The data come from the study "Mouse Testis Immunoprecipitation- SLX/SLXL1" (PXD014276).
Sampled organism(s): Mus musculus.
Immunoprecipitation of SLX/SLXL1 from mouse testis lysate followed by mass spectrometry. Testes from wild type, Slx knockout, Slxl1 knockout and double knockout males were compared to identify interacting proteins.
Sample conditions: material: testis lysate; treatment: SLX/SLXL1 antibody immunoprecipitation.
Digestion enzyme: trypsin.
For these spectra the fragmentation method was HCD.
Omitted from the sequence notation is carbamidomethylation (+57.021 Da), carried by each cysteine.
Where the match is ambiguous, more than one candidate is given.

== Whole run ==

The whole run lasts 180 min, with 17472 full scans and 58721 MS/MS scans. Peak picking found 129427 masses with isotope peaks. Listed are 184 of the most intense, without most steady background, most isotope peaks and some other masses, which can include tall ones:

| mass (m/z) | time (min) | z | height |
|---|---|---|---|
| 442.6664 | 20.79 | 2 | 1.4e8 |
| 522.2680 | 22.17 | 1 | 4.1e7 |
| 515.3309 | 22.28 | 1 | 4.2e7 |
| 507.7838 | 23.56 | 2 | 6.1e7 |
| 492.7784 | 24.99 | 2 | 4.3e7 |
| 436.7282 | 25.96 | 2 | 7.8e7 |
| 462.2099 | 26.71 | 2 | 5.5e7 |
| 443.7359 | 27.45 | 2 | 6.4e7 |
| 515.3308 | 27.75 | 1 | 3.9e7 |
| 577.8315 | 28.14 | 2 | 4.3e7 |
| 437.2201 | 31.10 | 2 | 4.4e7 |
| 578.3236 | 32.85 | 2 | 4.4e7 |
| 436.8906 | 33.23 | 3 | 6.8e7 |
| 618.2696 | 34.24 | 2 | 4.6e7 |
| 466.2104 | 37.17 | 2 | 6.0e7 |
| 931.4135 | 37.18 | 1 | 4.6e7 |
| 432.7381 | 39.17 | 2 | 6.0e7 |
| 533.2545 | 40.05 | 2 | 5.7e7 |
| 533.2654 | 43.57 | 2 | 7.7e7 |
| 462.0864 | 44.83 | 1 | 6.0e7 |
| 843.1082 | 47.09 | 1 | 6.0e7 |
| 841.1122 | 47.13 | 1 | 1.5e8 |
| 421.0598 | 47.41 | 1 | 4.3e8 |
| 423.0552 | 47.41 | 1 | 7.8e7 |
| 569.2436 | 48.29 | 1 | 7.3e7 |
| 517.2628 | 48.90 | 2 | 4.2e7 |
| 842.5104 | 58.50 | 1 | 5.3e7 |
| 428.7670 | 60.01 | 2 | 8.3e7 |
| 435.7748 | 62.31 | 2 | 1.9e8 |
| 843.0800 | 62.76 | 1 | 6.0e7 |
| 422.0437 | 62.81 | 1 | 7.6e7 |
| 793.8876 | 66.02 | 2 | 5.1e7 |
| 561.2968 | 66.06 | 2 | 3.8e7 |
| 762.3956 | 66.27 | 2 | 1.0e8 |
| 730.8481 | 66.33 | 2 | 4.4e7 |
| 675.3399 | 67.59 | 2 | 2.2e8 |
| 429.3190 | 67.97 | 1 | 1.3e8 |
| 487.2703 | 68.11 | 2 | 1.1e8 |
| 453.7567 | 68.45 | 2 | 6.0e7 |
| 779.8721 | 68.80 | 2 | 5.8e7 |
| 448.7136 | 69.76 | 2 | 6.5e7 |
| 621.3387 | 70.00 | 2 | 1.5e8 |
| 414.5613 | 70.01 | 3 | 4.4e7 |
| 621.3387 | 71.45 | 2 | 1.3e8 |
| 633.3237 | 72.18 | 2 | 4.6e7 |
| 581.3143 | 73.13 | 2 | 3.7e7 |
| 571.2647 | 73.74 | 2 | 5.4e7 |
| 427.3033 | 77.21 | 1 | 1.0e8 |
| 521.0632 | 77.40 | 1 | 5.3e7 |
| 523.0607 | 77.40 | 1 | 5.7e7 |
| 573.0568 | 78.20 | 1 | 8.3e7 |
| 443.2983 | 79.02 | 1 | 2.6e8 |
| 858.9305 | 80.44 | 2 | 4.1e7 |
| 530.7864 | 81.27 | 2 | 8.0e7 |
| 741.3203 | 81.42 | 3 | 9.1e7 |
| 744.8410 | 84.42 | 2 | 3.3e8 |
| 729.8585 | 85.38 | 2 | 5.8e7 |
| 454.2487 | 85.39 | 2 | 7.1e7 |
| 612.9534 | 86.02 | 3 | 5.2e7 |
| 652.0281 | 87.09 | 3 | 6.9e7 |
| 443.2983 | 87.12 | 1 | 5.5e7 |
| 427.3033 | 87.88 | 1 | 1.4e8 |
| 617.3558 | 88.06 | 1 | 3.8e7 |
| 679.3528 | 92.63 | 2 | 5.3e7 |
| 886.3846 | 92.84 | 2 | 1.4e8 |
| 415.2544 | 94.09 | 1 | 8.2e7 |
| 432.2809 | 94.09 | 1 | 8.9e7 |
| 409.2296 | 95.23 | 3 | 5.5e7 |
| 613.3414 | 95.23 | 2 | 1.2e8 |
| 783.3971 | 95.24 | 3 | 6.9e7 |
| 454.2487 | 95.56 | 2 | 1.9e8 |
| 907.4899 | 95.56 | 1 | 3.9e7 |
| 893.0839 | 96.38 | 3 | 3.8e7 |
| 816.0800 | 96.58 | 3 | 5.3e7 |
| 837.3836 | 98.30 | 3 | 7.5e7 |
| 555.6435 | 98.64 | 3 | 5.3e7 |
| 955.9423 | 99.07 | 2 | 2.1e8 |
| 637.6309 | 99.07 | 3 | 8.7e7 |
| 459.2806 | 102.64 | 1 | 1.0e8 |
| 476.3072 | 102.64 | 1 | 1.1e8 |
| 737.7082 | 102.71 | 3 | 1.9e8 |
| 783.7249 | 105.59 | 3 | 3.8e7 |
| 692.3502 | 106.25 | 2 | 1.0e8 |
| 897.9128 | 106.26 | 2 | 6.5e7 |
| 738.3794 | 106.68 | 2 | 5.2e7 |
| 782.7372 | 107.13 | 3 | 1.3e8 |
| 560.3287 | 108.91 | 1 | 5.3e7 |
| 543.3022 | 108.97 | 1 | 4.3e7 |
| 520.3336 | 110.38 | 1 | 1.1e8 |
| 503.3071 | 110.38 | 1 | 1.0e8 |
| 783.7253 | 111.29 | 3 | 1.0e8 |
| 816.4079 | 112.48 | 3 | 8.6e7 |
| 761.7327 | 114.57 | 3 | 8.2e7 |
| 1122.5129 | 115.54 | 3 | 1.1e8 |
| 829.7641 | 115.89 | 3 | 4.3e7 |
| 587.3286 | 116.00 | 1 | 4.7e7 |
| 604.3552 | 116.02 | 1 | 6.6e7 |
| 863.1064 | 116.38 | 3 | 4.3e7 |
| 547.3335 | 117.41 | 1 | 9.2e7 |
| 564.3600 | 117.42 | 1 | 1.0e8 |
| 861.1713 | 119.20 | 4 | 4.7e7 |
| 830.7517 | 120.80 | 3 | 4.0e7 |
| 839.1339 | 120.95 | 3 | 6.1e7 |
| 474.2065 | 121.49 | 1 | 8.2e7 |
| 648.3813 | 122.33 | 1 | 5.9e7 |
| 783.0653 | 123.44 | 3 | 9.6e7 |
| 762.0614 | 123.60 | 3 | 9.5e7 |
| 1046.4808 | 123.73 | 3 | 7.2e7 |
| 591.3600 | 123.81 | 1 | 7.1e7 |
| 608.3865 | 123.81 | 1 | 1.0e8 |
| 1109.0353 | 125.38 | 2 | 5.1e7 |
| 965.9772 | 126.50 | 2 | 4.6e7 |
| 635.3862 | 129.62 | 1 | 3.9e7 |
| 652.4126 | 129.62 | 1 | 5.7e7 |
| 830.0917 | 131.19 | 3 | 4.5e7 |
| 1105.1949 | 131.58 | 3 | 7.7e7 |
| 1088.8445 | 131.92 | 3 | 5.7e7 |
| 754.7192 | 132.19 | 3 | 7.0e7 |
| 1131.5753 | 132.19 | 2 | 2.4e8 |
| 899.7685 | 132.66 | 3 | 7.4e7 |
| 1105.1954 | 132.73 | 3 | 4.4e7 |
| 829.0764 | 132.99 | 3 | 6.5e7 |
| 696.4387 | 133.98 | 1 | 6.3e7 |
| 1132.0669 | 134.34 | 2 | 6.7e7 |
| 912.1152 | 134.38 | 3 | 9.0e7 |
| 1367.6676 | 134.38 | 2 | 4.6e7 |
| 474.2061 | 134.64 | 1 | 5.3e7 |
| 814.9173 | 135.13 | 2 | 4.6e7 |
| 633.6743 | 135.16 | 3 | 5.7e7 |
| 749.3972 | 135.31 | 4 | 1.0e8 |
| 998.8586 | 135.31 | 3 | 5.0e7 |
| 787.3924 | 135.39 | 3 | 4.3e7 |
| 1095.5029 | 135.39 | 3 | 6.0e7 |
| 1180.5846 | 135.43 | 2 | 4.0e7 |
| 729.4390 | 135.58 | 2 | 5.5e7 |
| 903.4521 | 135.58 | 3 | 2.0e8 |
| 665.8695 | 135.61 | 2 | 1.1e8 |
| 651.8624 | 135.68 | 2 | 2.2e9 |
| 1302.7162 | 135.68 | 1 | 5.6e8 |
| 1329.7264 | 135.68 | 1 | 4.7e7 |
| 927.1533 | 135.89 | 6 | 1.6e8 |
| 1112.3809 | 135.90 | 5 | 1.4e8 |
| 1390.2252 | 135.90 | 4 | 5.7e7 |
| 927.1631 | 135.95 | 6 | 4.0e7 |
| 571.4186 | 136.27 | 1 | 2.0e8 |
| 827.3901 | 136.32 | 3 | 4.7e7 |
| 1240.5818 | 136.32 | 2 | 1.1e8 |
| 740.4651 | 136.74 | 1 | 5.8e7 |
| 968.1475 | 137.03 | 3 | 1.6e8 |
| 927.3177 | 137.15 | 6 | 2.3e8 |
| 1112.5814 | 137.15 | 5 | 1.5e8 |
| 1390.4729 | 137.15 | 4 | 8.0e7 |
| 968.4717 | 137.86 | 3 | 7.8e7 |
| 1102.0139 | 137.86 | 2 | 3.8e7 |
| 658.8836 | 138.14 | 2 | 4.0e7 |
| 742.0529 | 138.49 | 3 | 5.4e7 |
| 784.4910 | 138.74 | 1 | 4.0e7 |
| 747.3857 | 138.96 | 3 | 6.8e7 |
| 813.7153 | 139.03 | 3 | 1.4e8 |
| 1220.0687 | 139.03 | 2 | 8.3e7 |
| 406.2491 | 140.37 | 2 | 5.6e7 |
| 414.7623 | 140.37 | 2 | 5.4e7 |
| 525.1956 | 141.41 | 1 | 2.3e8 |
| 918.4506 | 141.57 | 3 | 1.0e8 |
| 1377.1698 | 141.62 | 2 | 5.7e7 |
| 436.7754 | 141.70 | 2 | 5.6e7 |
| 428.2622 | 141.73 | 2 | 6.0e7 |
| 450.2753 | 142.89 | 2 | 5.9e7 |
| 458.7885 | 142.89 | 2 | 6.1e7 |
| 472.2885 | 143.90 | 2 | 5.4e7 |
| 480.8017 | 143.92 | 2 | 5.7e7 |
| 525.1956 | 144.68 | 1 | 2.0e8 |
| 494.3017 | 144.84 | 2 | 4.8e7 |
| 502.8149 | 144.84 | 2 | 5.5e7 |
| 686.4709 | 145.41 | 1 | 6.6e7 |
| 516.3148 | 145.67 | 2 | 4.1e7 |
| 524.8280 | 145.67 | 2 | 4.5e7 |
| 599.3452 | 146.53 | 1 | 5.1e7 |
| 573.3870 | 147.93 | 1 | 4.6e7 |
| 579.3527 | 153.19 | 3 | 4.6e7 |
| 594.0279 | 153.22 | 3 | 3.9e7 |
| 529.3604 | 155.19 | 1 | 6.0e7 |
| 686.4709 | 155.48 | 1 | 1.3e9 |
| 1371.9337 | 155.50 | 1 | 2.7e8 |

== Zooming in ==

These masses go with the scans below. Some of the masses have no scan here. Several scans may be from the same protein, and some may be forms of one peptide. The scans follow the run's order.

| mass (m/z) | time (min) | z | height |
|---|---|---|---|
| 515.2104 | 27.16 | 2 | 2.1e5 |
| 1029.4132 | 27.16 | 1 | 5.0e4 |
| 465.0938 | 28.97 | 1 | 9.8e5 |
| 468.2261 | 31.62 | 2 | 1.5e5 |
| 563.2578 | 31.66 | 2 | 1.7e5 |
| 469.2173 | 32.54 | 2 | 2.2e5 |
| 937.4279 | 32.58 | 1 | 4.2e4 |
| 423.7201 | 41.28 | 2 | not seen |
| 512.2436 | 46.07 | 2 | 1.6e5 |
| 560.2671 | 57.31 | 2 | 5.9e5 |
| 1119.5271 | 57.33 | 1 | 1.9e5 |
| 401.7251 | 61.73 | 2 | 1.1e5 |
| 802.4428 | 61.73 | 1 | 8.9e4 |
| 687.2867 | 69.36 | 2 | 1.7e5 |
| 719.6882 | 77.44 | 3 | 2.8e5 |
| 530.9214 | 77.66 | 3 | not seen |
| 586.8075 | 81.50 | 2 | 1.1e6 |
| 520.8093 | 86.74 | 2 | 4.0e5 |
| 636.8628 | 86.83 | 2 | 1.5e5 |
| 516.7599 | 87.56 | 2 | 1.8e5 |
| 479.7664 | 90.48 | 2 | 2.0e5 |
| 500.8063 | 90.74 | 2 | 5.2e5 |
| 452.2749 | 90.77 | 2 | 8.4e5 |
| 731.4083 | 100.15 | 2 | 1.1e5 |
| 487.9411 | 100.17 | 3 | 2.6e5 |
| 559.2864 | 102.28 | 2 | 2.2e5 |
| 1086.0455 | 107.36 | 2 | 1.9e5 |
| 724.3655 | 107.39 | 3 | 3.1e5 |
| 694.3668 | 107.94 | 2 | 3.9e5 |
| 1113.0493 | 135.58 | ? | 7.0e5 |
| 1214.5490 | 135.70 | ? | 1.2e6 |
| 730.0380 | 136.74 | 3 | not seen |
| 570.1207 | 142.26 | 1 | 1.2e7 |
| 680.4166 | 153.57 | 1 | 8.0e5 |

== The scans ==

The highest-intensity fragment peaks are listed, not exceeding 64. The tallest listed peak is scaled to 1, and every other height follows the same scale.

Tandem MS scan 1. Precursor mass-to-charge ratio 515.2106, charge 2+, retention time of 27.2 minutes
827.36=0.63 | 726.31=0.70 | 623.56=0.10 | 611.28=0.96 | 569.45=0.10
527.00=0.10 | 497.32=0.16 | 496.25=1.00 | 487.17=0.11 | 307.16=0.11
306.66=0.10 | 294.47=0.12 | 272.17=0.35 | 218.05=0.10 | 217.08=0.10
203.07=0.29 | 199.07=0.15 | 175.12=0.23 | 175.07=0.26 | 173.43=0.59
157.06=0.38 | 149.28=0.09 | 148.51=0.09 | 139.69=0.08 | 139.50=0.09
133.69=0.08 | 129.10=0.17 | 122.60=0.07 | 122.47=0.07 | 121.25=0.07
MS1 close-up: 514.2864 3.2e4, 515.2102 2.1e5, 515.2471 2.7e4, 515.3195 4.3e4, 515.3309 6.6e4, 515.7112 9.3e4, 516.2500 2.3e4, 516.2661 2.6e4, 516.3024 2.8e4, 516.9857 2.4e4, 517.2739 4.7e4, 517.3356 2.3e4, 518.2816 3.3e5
Fragment annotation: y1 +R at 175.12, y4 +GTY at 496.25, y5 +D at 611.28, y6 +D at 726.31, y7 +T at 827.36, b2 +SD at 203.07, a2 at 175.07, int. DT-H2O at 199.07, int. DT at 217.08
Plausible peptides:
#1 SDTDDGTYR | 0.99

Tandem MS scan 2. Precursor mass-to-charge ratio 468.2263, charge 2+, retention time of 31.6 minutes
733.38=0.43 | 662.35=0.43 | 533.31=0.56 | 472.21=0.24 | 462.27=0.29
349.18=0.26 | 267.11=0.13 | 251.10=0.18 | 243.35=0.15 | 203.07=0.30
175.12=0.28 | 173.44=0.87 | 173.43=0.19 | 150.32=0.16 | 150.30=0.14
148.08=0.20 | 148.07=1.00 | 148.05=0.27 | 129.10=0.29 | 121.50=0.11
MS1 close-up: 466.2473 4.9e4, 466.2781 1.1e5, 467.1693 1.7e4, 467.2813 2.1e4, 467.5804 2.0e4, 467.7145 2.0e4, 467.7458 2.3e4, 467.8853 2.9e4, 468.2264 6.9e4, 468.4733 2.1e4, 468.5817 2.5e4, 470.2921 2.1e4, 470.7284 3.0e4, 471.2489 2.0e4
Fragment annotation: y1 +R at 175.12, y3 +SS at 349.18, y4 +I at 462.27, y5 +A at 533.31, y6 +E at 662.35, y7 +A at 733.38, b2 +SD at 203.07
Plausible peptides:
#1 SDAEAISSR | 0.99

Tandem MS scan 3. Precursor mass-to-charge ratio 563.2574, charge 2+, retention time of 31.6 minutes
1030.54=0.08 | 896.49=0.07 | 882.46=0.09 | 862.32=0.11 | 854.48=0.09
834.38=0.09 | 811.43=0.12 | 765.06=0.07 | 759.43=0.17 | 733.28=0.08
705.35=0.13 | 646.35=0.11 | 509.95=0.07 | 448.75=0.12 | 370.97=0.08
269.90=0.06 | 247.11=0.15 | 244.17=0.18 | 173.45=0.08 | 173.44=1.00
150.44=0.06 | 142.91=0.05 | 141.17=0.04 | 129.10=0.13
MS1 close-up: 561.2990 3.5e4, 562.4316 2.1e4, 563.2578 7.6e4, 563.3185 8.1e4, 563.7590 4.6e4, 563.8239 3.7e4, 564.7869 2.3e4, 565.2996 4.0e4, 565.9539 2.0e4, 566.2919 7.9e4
Fragment annotation: y6 at 705.35, y7 +E at 834.38, y1-H2O at 129.10, b6-H2O at 733.28, b7-H2O at 862.32
Plausible peptides:
#1 QYESQDEVK | 0.90

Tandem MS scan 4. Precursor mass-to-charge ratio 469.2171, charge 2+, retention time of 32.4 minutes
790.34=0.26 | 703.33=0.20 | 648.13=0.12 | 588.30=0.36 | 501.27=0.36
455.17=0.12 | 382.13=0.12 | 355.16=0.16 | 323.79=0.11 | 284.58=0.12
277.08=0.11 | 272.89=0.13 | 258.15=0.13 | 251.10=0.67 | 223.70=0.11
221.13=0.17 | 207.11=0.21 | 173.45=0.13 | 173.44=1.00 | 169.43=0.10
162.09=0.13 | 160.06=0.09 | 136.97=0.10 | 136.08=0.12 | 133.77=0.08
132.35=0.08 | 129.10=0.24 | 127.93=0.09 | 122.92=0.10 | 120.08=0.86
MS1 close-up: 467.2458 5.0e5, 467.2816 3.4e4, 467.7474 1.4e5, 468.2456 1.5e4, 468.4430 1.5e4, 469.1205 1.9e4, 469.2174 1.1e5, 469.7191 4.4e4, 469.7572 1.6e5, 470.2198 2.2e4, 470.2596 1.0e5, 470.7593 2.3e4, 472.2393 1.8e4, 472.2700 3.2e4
Fragment annotation: y4 at 501.27, y5 +S at 588.30, y6 +D at 703.33, y7 +S at 790.34, y1-H2O at 129.10, y2-NH3 at 258.15, a2 at 207.11, int. PEQ at 355.16, imm F at 120.08
Plausible peptides:
#1 FSDSPEQK | 0.99

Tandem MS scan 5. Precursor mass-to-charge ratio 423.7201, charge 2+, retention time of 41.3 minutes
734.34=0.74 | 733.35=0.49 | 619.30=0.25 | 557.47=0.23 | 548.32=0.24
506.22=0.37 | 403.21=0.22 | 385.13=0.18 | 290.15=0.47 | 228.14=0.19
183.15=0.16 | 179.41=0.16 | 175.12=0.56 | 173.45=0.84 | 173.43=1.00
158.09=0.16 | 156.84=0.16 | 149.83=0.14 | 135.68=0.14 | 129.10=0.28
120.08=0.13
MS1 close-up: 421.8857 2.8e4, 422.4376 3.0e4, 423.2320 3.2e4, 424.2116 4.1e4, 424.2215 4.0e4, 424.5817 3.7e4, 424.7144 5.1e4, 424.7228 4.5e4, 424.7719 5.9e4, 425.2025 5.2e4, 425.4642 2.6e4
Fragment annotation: y1 +R at 175.12, y2 +D at 290.15, y4 +SE at 506.22, y5 +I at 619.30, y6 +N at 733.35, b2 +IN at 228.14, y1-NH3 at 158.09
Plausible peptides:
#1 INISEDR | 0.98

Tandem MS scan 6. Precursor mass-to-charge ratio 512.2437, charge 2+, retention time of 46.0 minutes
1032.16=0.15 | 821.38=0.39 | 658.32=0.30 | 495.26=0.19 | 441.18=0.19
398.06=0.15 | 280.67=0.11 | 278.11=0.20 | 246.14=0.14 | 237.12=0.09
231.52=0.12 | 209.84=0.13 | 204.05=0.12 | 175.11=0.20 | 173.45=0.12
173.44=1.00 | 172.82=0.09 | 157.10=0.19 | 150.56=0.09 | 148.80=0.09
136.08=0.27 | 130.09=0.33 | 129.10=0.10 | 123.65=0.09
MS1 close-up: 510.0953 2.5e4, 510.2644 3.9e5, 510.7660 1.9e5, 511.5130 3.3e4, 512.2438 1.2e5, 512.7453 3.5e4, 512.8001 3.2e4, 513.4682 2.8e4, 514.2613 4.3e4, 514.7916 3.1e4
Fragment annotation: y4 at 495.26, y5 +Y at 658.32, y6 +Y at 821.38, y1-H2O at 129.10, y1-NH3 at 130.09, a2 at 175.11, int. YYN at 441.18, imm Y at 136.08
Plausible peptides:
#1 TTYYNYAK | 0.90

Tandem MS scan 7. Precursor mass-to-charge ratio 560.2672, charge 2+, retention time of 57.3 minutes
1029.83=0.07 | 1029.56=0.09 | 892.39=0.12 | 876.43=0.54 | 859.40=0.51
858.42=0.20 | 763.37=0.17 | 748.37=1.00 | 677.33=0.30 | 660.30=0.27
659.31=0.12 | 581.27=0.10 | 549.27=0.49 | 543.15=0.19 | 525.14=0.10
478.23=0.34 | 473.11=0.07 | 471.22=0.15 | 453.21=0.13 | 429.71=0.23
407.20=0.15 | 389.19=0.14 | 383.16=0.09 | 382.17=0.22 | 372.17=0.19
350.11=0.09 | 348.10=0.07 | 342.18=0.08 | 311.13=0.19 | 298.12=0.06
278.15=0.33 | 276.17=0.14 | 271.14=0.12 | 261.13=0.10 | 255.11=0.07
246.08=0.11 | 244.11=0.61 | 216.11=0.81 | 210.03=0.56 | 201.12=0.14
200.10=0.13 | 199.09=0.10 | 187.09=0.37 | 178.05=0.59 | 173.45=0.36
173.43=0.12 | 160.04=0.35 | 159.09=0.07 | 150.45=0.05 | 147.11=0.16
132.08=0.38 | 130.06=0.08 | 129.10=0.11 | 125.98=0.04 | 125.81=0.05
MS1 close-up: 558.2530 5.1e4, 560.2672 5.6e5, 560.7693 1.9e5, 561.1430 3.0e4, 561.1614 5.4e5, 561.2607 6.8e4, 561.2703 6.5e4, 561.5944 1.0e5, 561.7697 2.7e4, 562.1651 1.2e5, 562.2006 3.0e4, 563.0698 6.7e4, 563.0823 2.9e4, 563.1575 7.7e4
Fragment annotation: y1 +K at 147.11, y2 +M at 278.15, y3 +E at 407.20, y4 +A at 478.23, y5 +A at 549.27, y6 +Q at 677.33, y7 +A at 748.37, y8 +Q at 876.43, b2 +GW at 244.11, b3 +Q at 372.17, y1-H2O at 129.10, y3-H2O at 389.19, y6-NH3 at 660.30, y8-H2O at 858.42, y8-NH3 at 859.40, y8-H2O++ at 429.71, a2 at 216.11, int. QA at 200.10, int. AQA at 271.14, int. AQAA at 342.18, imm W at 159.09
Plausible peptides:
#1 GWQAQAAEMK | 0.99

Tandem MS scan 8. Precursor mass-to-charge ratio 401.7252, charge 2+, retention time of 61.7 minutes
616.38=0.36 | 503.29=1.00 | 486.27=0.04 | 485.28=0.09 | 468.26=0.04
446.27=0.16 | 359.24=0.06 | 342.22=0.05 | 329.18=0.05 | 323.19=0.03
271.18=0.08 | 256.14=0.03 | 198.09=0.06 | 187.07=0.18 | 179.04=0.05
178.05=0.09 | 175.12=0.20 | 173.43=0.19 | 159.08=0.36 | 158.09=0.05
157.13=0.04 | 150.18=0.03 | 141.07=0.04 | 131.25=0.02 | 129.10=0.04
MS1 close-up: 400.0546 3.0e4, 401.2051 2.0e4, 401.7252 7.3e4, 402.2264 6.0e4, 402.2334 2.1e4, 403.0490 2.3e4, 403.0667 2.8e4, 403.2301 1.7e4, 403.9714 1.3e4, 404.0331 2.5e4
Fragment annotation: y1 +R at 175.12, y3 +AL at 359.24, y4 +S at 446.27, y5 +G at 503.29, y6 +L at 616.38, b2 +DA at 187.07, y1-NH3 at 158.09, y2-NH3 at 271.18, y3-NH3 at 342.22, y5-H2O at 485.28, y5-NH3 at 486.27, a2 at 159.08
Plausible peptides:
#1 DALGSALR | 0.99

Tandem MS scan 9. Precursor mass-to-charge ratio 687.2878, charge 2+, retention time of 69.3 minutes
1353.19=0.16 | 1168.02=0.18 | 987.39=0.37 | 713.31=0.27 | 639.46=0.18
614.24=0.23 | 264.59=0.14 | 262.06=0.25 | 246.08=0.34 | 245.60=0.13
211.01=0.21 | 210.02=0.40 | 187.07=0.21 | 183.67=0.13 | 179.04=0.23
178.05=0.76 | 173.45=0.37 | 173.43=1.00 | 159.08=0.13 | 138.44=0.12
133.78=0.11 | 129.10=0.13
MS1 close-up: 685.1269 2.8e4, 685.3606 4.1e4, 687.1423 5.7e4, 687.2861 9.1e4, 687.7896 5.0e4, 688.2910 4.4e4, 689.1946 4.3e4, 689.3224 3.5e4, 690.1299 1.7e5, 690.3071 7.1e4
Fragment annotation: y4 at 614.24, y5 +V at 713.31, y7 +NC at 987.39, b2 +GE at 187.07, y1-H2O at 129.10, a2 at 159.08
Plausible peptides:
#1 GESINCVCFCK | 0.90

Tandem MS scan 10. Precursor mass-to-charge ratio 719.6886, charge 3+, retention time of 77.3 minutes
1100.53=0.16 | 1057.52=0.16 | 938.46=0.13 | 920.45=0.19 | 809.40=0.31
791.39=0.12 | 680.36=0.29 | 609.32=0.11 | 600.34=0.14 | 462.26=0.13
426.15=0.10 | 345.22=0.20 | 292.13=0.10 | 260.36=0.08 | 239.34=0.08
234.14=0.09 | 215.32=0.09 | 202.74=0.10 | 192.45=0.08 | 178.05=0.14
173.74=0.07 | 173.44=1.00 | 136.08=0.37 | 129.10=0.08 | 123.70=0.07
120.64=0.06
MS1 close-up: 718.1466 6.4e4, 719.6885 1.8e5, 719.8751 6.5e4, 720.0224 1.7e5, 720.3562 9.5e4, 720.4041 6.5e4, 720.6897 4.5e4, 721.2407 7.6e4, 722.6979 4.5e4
Fragment annotation: y2 +SK at 234.14, y4 +DI at 462.26, y5 +F at 609.32, y6 +A at 680.36, y7 +E at 809.40, y9 +YQ at 1100.53, b5 at 600.34, b10 at 1057.52, y1-H2O at 129.10, y7-H2O at 791.39, y8-NH3 at 920.45, int. YQ at 292.13, imm Y at 136.08
Plausible peptides:
#1 KQTIENSQGAYQEAFDISK | 0.90

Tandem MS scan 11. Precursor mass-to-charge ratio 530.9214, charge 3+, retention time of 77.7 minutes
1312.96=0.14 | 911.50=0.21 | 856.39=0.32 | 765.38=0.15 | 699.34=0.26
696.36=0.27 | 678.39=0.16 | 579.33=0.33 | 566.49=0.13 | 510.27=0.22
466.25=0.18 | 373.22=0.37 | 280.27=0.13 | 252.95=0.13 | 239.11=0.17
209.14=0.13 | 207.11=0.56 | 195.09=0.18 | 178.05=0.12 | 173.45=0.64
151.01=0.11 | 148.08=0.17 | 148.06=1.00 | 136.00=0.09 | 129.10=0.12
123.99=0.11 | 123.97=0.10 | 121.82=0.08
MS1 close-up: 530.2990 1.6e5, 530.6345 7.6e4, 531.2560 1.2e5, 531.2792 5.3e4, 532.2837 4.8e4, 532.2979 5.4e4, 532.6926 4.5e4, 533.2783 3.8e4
Fragment annotation: y3 +PTR at 373.22, y4 +H at 510.27, y5 +W at 696.36, y6 +C at 856.39, a2 at 207.11
Plausible peptides:
#1 SFQATSLCWHPTR | 0.90

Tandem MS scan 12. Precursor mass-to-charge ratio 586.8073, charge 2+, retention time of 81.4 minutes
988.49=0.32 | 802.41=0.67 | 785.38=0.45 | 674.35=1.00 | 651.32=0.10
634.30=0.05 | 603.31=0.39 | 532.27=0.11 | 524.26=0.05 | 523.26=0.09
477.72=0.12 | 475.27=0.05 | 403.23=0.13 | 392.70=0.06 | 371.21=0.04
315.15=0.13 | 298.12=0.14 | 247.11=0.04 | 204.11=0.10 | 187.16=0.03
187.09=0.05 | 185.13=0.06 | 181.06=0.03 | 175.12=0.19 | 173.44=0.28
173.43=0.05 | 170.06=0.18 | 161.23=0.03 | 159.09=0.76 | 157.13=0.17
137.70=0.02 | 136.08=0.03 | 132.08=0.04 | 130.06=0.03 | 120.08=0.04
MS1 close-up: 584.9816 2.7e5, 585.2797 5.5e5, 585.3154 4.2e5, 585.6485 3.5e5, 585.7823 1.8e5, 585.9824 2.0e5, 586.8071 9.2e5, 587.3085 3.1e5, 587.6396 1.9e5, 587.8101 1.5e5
Fragment annotation: y1 +R at 175.12, y3 +VE at 403.23, y4 +E at 532.27, y5 +A at 603.31, y6 +A at 674.35, y7 +Q at 802.41, y8 +W at 988.49, b2 +AL at 185.13, b3 +W at 371.21, y7-NH3 at 785.38, y7-H2O++ at 392.70, a2 at 157.13, int. WQ at 315.15, imm W at 159.09
Plausible peptides:
#1 ALWQAAEVER | 0.99

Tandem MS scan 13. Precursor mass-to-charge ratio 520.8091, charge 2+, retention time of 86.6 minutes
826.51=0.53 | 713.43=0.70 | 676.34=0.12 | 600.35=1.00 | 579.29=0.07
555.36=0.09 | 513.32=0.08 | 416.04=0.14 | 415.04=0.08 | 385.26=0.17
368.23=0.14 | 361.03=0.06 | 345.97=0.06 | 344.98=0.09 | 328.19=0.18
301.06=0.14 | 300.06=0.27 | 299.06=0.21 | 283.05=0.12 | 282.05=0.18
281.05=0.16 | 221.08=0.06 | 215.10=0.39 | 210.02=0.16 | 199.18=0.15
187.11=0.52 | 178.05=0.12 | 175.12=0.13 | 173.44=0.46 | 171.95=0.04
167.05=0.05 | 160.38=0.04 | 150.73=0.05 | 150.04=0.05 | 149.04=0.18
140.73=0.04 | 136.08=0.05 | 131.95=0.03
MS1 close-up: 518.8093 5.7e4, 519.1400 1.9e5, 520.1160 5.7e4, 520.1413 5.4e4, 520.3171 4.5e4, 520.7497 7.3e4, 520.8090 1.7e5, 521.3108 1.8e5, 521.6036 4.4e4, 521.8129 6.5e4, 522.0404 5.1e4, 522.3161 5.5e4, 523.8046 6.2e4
Fragment annotation: y1 +R at 175.12, y3 +PL at 385.26, y4 +Q at 513.32, y5 +S at 600.35, y6 +I at 713.43, y7 +L at 826.51, b2 +DV at 215.10, b3 +L at 328.19, y3-NH3 at 368.23, a2 at 187.11
Plausible peptides:
#1 DVLISQPLR | 0.99

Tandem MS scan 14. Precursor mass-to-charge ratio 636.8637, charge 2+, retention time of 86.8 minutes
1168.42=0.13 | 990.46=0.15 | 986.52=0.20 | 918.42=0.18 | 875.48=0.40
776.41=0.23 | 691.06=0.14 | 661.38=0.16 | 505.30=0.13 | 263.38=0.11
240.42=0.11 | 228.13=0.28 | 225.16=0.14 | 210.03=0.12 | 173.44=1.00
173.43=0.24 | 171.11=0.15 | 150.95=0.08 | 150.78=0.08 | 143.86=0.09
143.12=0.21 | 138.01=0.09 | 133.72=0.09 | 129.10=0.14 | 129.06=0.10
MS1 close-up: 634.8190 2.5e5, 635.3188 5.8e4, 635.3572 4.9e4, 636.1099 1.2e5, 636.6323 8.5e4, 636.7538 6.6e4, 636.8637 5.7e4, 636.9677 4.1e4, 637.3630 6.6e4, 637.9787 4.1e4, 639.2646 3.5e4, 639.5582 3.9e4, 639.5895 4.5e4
Fragment annotation: y5 at 505.30, y7 +GV at 661.38, y8 +D at 776.41, y9 +V at 875.48, b2 +AV at 171.11, y1-H2O at 129.10, y10-NH3 at 986.52, a2 at 143.12
Plausible peptides:
#1 AVVQVDGVSLSAK | 0.90

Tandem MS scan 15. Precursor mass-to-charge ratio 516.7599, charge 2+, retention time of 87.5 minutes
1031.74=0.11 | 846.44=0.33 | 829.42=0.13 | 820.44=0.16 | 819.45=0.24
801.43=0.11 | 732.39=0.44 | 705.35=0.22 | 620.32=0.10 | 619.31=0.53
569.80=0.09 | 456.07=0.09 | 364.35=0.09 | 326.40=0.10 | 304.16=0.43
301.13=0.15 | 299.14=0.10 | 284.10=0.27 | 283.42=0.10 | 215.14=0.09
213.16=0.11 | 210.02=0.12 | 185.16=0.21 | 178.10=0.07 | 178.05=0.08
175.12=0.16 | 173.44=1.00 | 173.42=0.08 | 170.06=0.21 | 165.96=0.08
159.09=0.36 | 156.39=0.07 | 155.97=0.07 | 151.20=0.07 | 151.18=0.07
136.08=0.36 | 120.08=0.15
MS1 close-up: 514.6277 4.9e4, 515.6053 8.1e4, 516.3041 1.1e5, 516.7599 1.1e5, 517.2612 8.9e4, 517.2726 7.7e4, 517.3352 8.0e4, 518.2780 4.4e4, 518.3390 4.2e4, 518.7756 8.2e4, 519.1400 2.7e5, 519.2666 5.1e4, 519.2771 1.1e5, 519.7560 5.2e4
Fragment annotation: y1 +R at 175.12, y2 +E at 304.16, y5 +SID at 619.31, y6 +I at 732.39, y7 +N at 846.44, b2 +WN at 301.13, b2-NH3 at 284.10, imm W at 159.09
Plausible peptides:
#1 WNISIDER | 0.99

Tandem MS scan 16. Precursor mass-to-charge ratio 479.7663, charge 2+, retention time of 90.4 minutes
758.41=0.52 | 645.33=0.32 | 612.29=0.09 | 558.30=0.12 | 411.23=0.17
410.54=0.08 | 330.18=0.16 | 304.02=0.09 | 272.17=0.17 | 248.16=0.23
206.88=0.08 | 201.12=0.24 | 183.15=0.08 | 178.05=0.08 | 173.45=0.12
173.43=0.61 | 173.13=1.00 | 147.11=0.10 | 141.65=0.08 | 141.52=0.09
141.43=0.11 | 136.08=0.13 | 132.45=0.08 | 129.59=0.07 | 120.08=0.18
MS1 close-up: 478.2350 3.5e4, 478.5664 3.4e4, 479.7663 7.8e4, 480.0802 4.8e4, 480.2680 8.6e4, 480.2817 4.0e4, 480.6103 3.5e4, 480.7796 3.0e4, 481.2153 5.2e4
Fragment annotation: y1 +K at 147.11, y2 +T at 248.16, y3 +Y at 411.23, y4 +F at 558.30, y5 +S at 645.33, y6 +I at 758.41, b2 +SI at 201.12, a2 at 173.13, imm F at 120.08, imm Y at 136.08
Plausible peptides:
#1 SIISFYTK | 0.99

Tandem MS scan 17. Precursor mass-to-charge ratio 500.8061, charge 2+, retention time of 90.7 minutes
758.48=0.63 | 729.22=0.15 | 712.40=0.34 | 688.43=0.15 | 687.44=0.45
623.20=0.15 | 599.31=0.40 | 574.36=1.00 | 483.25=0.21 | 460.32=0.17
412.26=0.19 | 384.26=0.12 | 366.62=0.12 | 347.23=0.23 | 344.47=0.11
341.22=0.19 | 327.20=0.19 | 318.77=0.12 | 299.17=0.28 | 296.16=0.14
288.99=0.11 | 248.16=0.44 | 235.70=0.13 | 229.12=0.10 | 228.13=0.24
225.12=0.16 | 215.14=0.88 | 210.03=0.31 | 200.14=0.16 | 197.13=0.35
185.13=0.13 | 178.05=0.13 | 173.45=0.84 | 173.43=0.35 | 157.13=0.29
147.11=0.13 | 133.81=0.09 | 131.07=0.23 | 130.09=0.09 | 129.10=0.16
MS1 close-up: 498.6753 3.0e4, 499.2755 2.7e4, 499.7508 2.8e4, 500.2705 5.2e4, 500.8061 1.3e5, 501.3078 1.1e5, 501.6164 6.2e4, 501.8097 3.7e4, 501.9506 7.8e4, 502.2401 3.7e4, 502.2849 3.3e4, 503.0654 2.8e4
Fragment annotation: y1 +K at 147.11, y2 +T at 248.16, y3 +V at 347.23, y4 +L at 460.32, y5 +N at 574.36, y6 +I at 687.44, y7 +A at 758.48, y1-H2O at 129.10, y1-NH3 at 130.09, b2-H2O at 225.12, b3-H2O at 296.16, a2 at 215.14, int. LA-CO at 157.13, int. LA at 185.13, int. IN-CO at 200.14, int. IN at 228.13, int. AIN at 299.17, int. NLV at 327.20, int. INL at 341.22
Plausible peptides:
#1 ELAINLVTK | 0.99

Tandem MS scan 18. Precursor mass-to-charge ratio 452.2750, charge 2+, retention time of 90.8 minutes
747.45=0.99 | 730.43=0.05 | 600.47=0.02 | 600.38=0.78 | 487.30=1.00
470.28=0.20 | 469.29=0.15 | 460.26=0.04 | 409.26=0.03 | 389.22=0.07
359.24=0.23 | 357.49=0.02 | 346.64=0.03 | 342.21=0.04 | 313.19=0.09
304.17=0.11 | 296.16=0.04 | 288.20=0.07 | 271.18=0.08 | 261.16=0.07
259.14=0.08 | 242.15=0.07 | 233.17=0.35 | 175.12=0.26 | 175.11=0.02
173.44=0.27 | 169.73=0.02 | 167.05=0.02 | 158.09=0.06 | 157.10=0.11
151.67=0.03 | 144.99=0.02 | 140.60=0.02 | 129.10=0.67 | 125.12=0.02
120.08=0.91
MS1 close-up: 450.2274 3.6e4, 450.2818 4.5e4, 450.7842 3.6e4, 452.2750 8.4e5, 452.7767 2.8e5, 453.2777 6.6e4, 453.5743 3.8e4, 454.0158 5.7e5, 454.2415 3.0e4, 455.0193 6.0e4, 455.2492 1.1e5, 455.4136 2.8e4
Fragment annotation: y1 +R at 175.12, y2 +L at 288.20, y3 +A at 359.24, y4 +Q at 487.30, y5 +L at 600.38, y6 +F at 747.45, b2 +GV at 157.10, b3 +F at 304.17, y1-NH3 at 158.09, y2-NH3 at 271.18, y3-NH3 at 342.21, y4-H2O at 469.29, y4-NH3 at 470.28, y6-NH3 at 730.43, a2 at 129.10, int. FL-CO at 233.17, int. LQ at 242.15, int. FL at 261.16, int. LQA at 313.19, int. FLQ at 389.22, imm F at 120.08
Plausible peptides:
#1 GVFLQALR | 0.99

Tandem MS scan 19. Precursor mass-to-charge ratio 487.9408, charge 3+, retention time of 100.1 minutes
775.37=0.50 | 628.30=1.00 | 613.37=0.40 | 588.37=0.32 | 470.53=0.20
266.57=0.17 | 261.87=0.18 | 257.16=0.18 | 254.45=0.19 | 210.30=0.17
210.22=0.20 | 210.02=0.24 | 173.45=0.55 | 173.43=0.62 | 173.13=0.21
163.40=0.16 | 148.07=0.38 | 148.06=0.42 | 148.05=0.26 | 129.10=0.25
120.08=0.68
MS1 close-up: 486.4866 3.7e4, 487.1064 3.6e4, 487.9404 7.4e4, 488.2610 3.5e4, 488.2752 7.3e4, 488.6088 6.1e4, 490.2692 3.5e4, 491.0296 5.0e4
Fragment annotation: y5 at 588.37, b5 at 628.30, b6 +F at 775.37, y1-H2O at 129.10, y2-H2O at 257.16, imm F at 120.08
Plausible peptides:
#1 DRLNEFVTVLQK | 0.90

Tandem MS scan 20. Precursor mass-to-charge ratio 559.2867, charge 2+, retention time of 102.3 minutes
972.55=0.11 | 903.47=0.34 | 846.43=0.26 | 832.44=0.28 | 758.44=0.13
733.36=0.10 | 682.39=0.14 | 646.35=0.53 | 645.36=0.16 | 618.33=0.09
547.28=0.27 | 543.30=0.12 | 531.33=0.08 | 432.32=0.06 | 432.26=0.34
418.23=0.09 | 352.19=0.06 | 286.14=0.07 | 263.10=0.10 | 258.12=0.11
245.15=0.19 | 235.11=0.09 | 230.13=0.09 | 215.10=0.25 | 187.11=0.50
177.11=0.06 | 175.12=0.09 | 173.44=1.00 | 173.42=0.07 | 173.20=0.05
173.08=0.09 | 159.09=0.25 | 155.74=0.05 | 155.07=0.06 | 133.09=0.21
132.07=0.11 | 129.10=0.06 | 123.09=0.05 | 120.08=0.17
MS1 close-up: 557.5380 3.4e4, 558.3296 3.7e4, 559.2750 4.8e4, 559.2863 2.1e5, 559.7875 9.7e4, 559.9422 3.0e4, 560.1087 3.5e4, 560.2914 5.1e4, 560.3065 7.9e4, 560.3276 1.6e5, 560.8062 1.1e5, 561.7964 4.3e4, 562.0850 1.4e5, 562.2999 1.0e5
Fragment annotation: y1 +R at 175.12, y4 +GIS at 432.26, y5 +D at 547.28, y6 +V at 646.35, y7 +W at 832.44, y8 +A at 903.47, b2 +DV at 215.10, b3 +A at 286.14, a2 at 187.11, int. AW-CO at 230.13, int. AW at 258.12, imm W at 159.09
Plausible peptides:
#1 DVAWVDGISR | 0.99

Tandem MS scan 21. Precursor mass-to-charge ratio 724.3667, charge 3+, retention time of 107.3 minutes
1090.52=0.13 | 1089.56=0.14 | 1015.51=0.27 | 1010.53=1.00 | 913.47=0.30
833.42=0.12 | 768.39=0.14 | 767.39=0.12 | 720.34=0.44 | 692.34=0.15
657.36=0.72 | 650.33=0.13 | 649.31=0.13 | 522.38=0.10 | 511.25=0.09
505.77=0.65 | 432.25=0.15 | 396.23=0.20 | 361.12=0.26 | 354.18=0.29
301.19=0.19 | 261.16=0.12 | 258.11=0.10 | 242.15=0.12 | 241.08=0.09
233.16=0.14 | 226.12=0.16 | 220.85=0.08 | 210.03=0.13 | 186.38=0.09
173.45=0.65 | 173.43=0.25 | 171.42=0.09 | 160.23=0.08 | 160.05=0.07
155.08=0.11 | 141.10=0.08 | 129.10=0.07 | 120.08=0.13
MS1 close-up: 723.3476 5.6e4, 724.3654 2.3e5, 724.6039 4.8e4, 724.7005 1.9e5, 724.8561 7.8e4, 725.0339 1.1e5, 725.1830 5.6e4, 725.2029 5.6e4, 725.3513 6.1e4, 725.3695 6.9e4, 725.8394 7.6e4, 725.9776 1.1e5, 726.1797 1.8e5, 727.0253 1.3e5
Fragment annotation: y4 at 432.25, y6 +PQ at 657.36, y9 +GAQ at 913.47, y10 +P at 1010.53, y10++ at 505.77, b2 +LF at 261.16, b5 +VCE at 649.31, b6 +A at 720.34, b7 +L at 833.42, b9 +QE at 1090.52, y1-H2O at 129.10, y7-H2O at 767.39, y7-NH3 at 768.39, a2 at 233.16, a6 at 692.34, int. PG at 155.08, int. QP at 226.12, int. LQ at 242.15, int. QE at 258.11, int. QPQ at 354.18, int. CEA at 361.12, int. PQAV at 396.23, int. PQAVD at 511.25, imm F at 120.08
Plausible peptides:
#1 LFVCEALQEAPGAQPQAVDK | 0.90

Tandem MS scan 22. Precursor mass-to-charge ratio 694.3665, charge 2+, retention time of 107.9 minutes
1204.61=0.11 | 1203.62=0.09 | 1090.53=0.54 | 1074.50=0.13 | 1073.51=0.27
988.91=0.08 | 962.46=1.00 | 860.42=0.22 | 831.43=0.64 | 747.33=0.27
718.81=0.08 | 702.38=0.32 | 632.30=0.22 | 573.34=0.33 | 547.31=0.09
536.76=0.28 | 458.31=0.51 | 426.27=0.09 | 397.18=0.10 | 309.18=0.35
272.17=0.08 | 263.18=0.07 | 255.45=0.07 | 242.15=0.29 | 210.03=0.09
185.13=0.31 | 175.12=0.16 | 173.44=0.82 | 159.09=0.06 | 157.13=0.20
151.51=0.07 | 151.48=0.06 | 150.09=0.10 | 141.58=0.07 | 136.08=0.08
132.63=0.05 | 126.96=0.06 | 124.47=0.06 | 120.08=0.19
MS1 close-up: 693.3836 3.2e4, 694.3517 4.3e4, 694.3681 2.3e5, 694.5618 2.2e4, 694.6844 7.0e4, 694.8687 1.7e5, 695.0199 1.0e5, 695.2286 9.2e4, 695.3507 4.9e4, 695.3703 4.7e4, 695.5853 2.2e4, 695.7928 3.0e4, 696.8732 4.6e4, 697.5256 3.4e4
Fragment annotation: y1 +R at 175.12, y4 +GIL at 458.31, y5 +N(deam) at 573.34, y6 +E at 702.38, y7 +E at 831.43, y8 +M at 962.46, y9 +Q at 1090.53, y10 +I at 1203.62, b2 +LA at 185.13, b4 +IQ at 426.27, y9-NH3 at 1073.51, y9-H2O++ at 536.76, a2 at 157.13, int. IQ at 242.15
Plausible peptides:
#1 LAIQMEEN(deam)GILR | 0.99

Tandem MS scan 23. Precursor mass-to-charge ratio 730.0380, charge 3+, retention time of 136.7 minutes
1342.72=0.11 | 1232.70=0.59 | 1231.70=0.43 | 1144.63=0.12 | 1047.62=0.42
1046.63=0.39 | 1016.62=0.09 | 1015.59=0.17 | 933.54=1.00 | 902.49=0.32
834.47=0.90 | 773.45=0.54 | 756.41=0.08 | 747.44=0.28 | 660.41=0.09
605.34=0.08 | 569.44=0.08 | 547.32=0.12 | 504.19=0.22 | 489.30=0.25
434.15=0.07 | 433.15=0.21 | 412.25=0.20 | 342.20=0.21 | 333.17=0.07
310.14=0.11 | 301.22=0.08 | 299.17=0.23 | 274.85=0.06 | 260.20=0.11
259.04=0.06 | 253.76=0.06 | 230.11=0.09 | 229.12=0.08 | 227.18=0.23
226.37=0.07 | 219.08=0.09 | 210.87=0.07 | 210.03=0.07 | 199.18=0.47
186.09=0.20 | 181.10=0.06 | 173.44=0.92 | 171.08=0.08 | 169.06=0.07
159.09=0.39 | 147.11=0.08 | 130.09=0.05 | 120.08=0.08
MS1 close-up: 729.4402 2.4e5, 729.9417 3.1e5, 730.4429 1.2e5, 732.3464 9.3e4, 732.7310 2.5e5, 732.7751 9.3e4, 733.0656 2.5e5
Fragment annotation: y1 +K at 147.11, y2 +I at 260.20, y4 +TQ at 489.30, y7 +GNI at 773.45, y8 +E at 902.49, y9 +L at 1015.59, y10 +E at 1144.63, y12 +PT at 1342.72, b3 +DMW at 433.15, b4 +A at 504.19, y1-NH3 at 130.09, a2 at 219.08, imm W at 159.09
Plausible peptides:
#1 DMWALQTPTELEGNITQIK | 0.99
Probably mixed in: LIGQIVSSITASLR, 2+, precursor 729.44. Ions: b2 at 227.18, b4 at 412.25, y5 at 547.32, y6 at 660.41, y7 at 747.44, y8 at 834.47, y9 at 933.54, y12 at 1231.70

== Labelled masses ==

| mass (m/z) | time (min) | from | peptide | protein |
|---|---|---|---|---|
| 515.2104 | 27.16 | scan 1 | SDTDDGTYR | RIKEN cDNA 1700029H14 gene (E9PY36) |
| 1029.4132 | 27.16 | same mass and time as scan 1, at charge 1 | SDTDDGTYR | RIKEN cDNA 1700029H14 gene (E9PY36) |
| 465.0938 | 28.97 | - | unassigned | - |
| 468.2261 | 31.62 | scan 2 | SDAEAISSR | Taf7l2 |
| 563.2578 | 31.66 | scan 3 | QYESQDEVK | Ift140 |
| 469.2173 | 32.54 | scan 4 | FSDSPEQK | Ccdc13 |
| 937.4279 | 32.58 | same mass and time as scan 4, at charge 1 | FSDSPEQK | Ccdc13 |
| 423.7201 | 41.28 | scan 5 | INISEDR | Ccdc54 (or a close relative) |
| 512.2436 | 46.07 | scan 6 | TTYYNYAK | Ift140 |
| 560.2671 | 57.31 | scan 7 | GWQAQAAEMK | Ccdc13 |
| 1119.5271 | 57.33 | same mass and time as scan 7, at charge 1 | GWQAQAAEMK | Ccdc13 |
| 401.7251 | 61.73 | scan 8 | DALGSALR | Ccdc13 |
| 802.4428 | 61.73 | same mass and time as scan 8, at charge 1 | DALGSALR | Ccdc13 |
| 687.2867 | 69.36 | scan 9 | GESINCVCFCK | Ift140 |
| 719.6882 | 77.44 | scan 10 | KQTIENSQGAYQEAFDISK | Ywhaq |
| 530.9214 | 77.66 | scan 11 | SFQATSLCWHPTR | Ift140 |
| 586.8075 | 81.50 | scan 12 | ALWQAAEVER | Ccdc13 |
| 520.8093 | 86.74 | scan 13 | DVLISQPLR | Tex22 |
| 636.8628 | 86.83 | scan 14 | AVVQVDGVSLSAK | Taf7l2 |
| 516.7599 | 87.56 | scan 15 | WNISIDER | Tex22 |
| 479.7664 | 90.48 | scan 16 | SIISFYTK | Ift140 |
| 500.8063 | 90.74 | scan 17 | ELAINLVTK | Banf2 |
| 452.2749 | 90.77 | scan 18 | GVFLQALR | Ccdc13 |
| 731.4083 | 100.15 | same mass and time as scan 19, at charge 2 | DRLNEFVTVLQK | Ccdc13 |
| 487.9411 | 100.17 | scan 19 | DRLNEFVTVLQK | Ccdc13 |
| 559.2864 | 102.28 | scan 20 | DVAWVDGISR | Banf2 |
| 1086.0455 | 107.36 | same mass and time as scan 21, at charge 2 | LFVCEALQEAPGAQPQAVDK | Ift140 |
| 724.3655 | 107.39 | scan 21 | LFVCEALQEAPGAQPQAVDK | Ift140 |
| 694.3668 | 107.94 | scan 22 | LAIQMEEN(deam)GILR | Ccdc13 |
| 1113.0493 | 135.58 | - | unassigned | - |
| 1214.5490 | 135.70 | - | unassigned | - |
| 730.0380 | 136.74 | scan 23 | DMWALQTPTELEGNITQIK | Ift140 |
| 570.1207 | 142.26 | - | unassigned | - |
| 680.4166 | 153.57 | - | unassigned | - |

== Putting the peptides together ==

- Scans 2 and 14: 2 peptides of Taf7l2 (Taf7l2, Q3V063). These scans cover residues 54-66 and 184-192 of its 378 residues.
- Scans 3, 6, 9, 11, 16, 21 and 23: 7 peptides of Intraflagellar transport protein 140 homolog (Ift140, E9PY46). These scans cover residues 61-73, 324-334, 367-385, 660-679, 903-910, 1020-1028 and 1269-1276 of its 1464 residues.
- Scans 4, 7, 8, 12, 18, 19 and 22: 7 peptides of Coiled-coil domain-containing protein 13 (Ccdc13, D3YV10). These scans cover residues 529-568, 658-677 and 695-702 of its 709 residues.
- Scans 13 and 15: 2 peptides of Testis-expressed protein 22 (Tex22, Q9D9U4). These scans cover residues 66-73 and 147-155 of its 189 residues.
- Scans 17 and 20: 2 peptides of Barrier-to-autointegration factor-like protein (Banf2, Q8BVR0). These scans cover residues 20-38 of its 90 residues.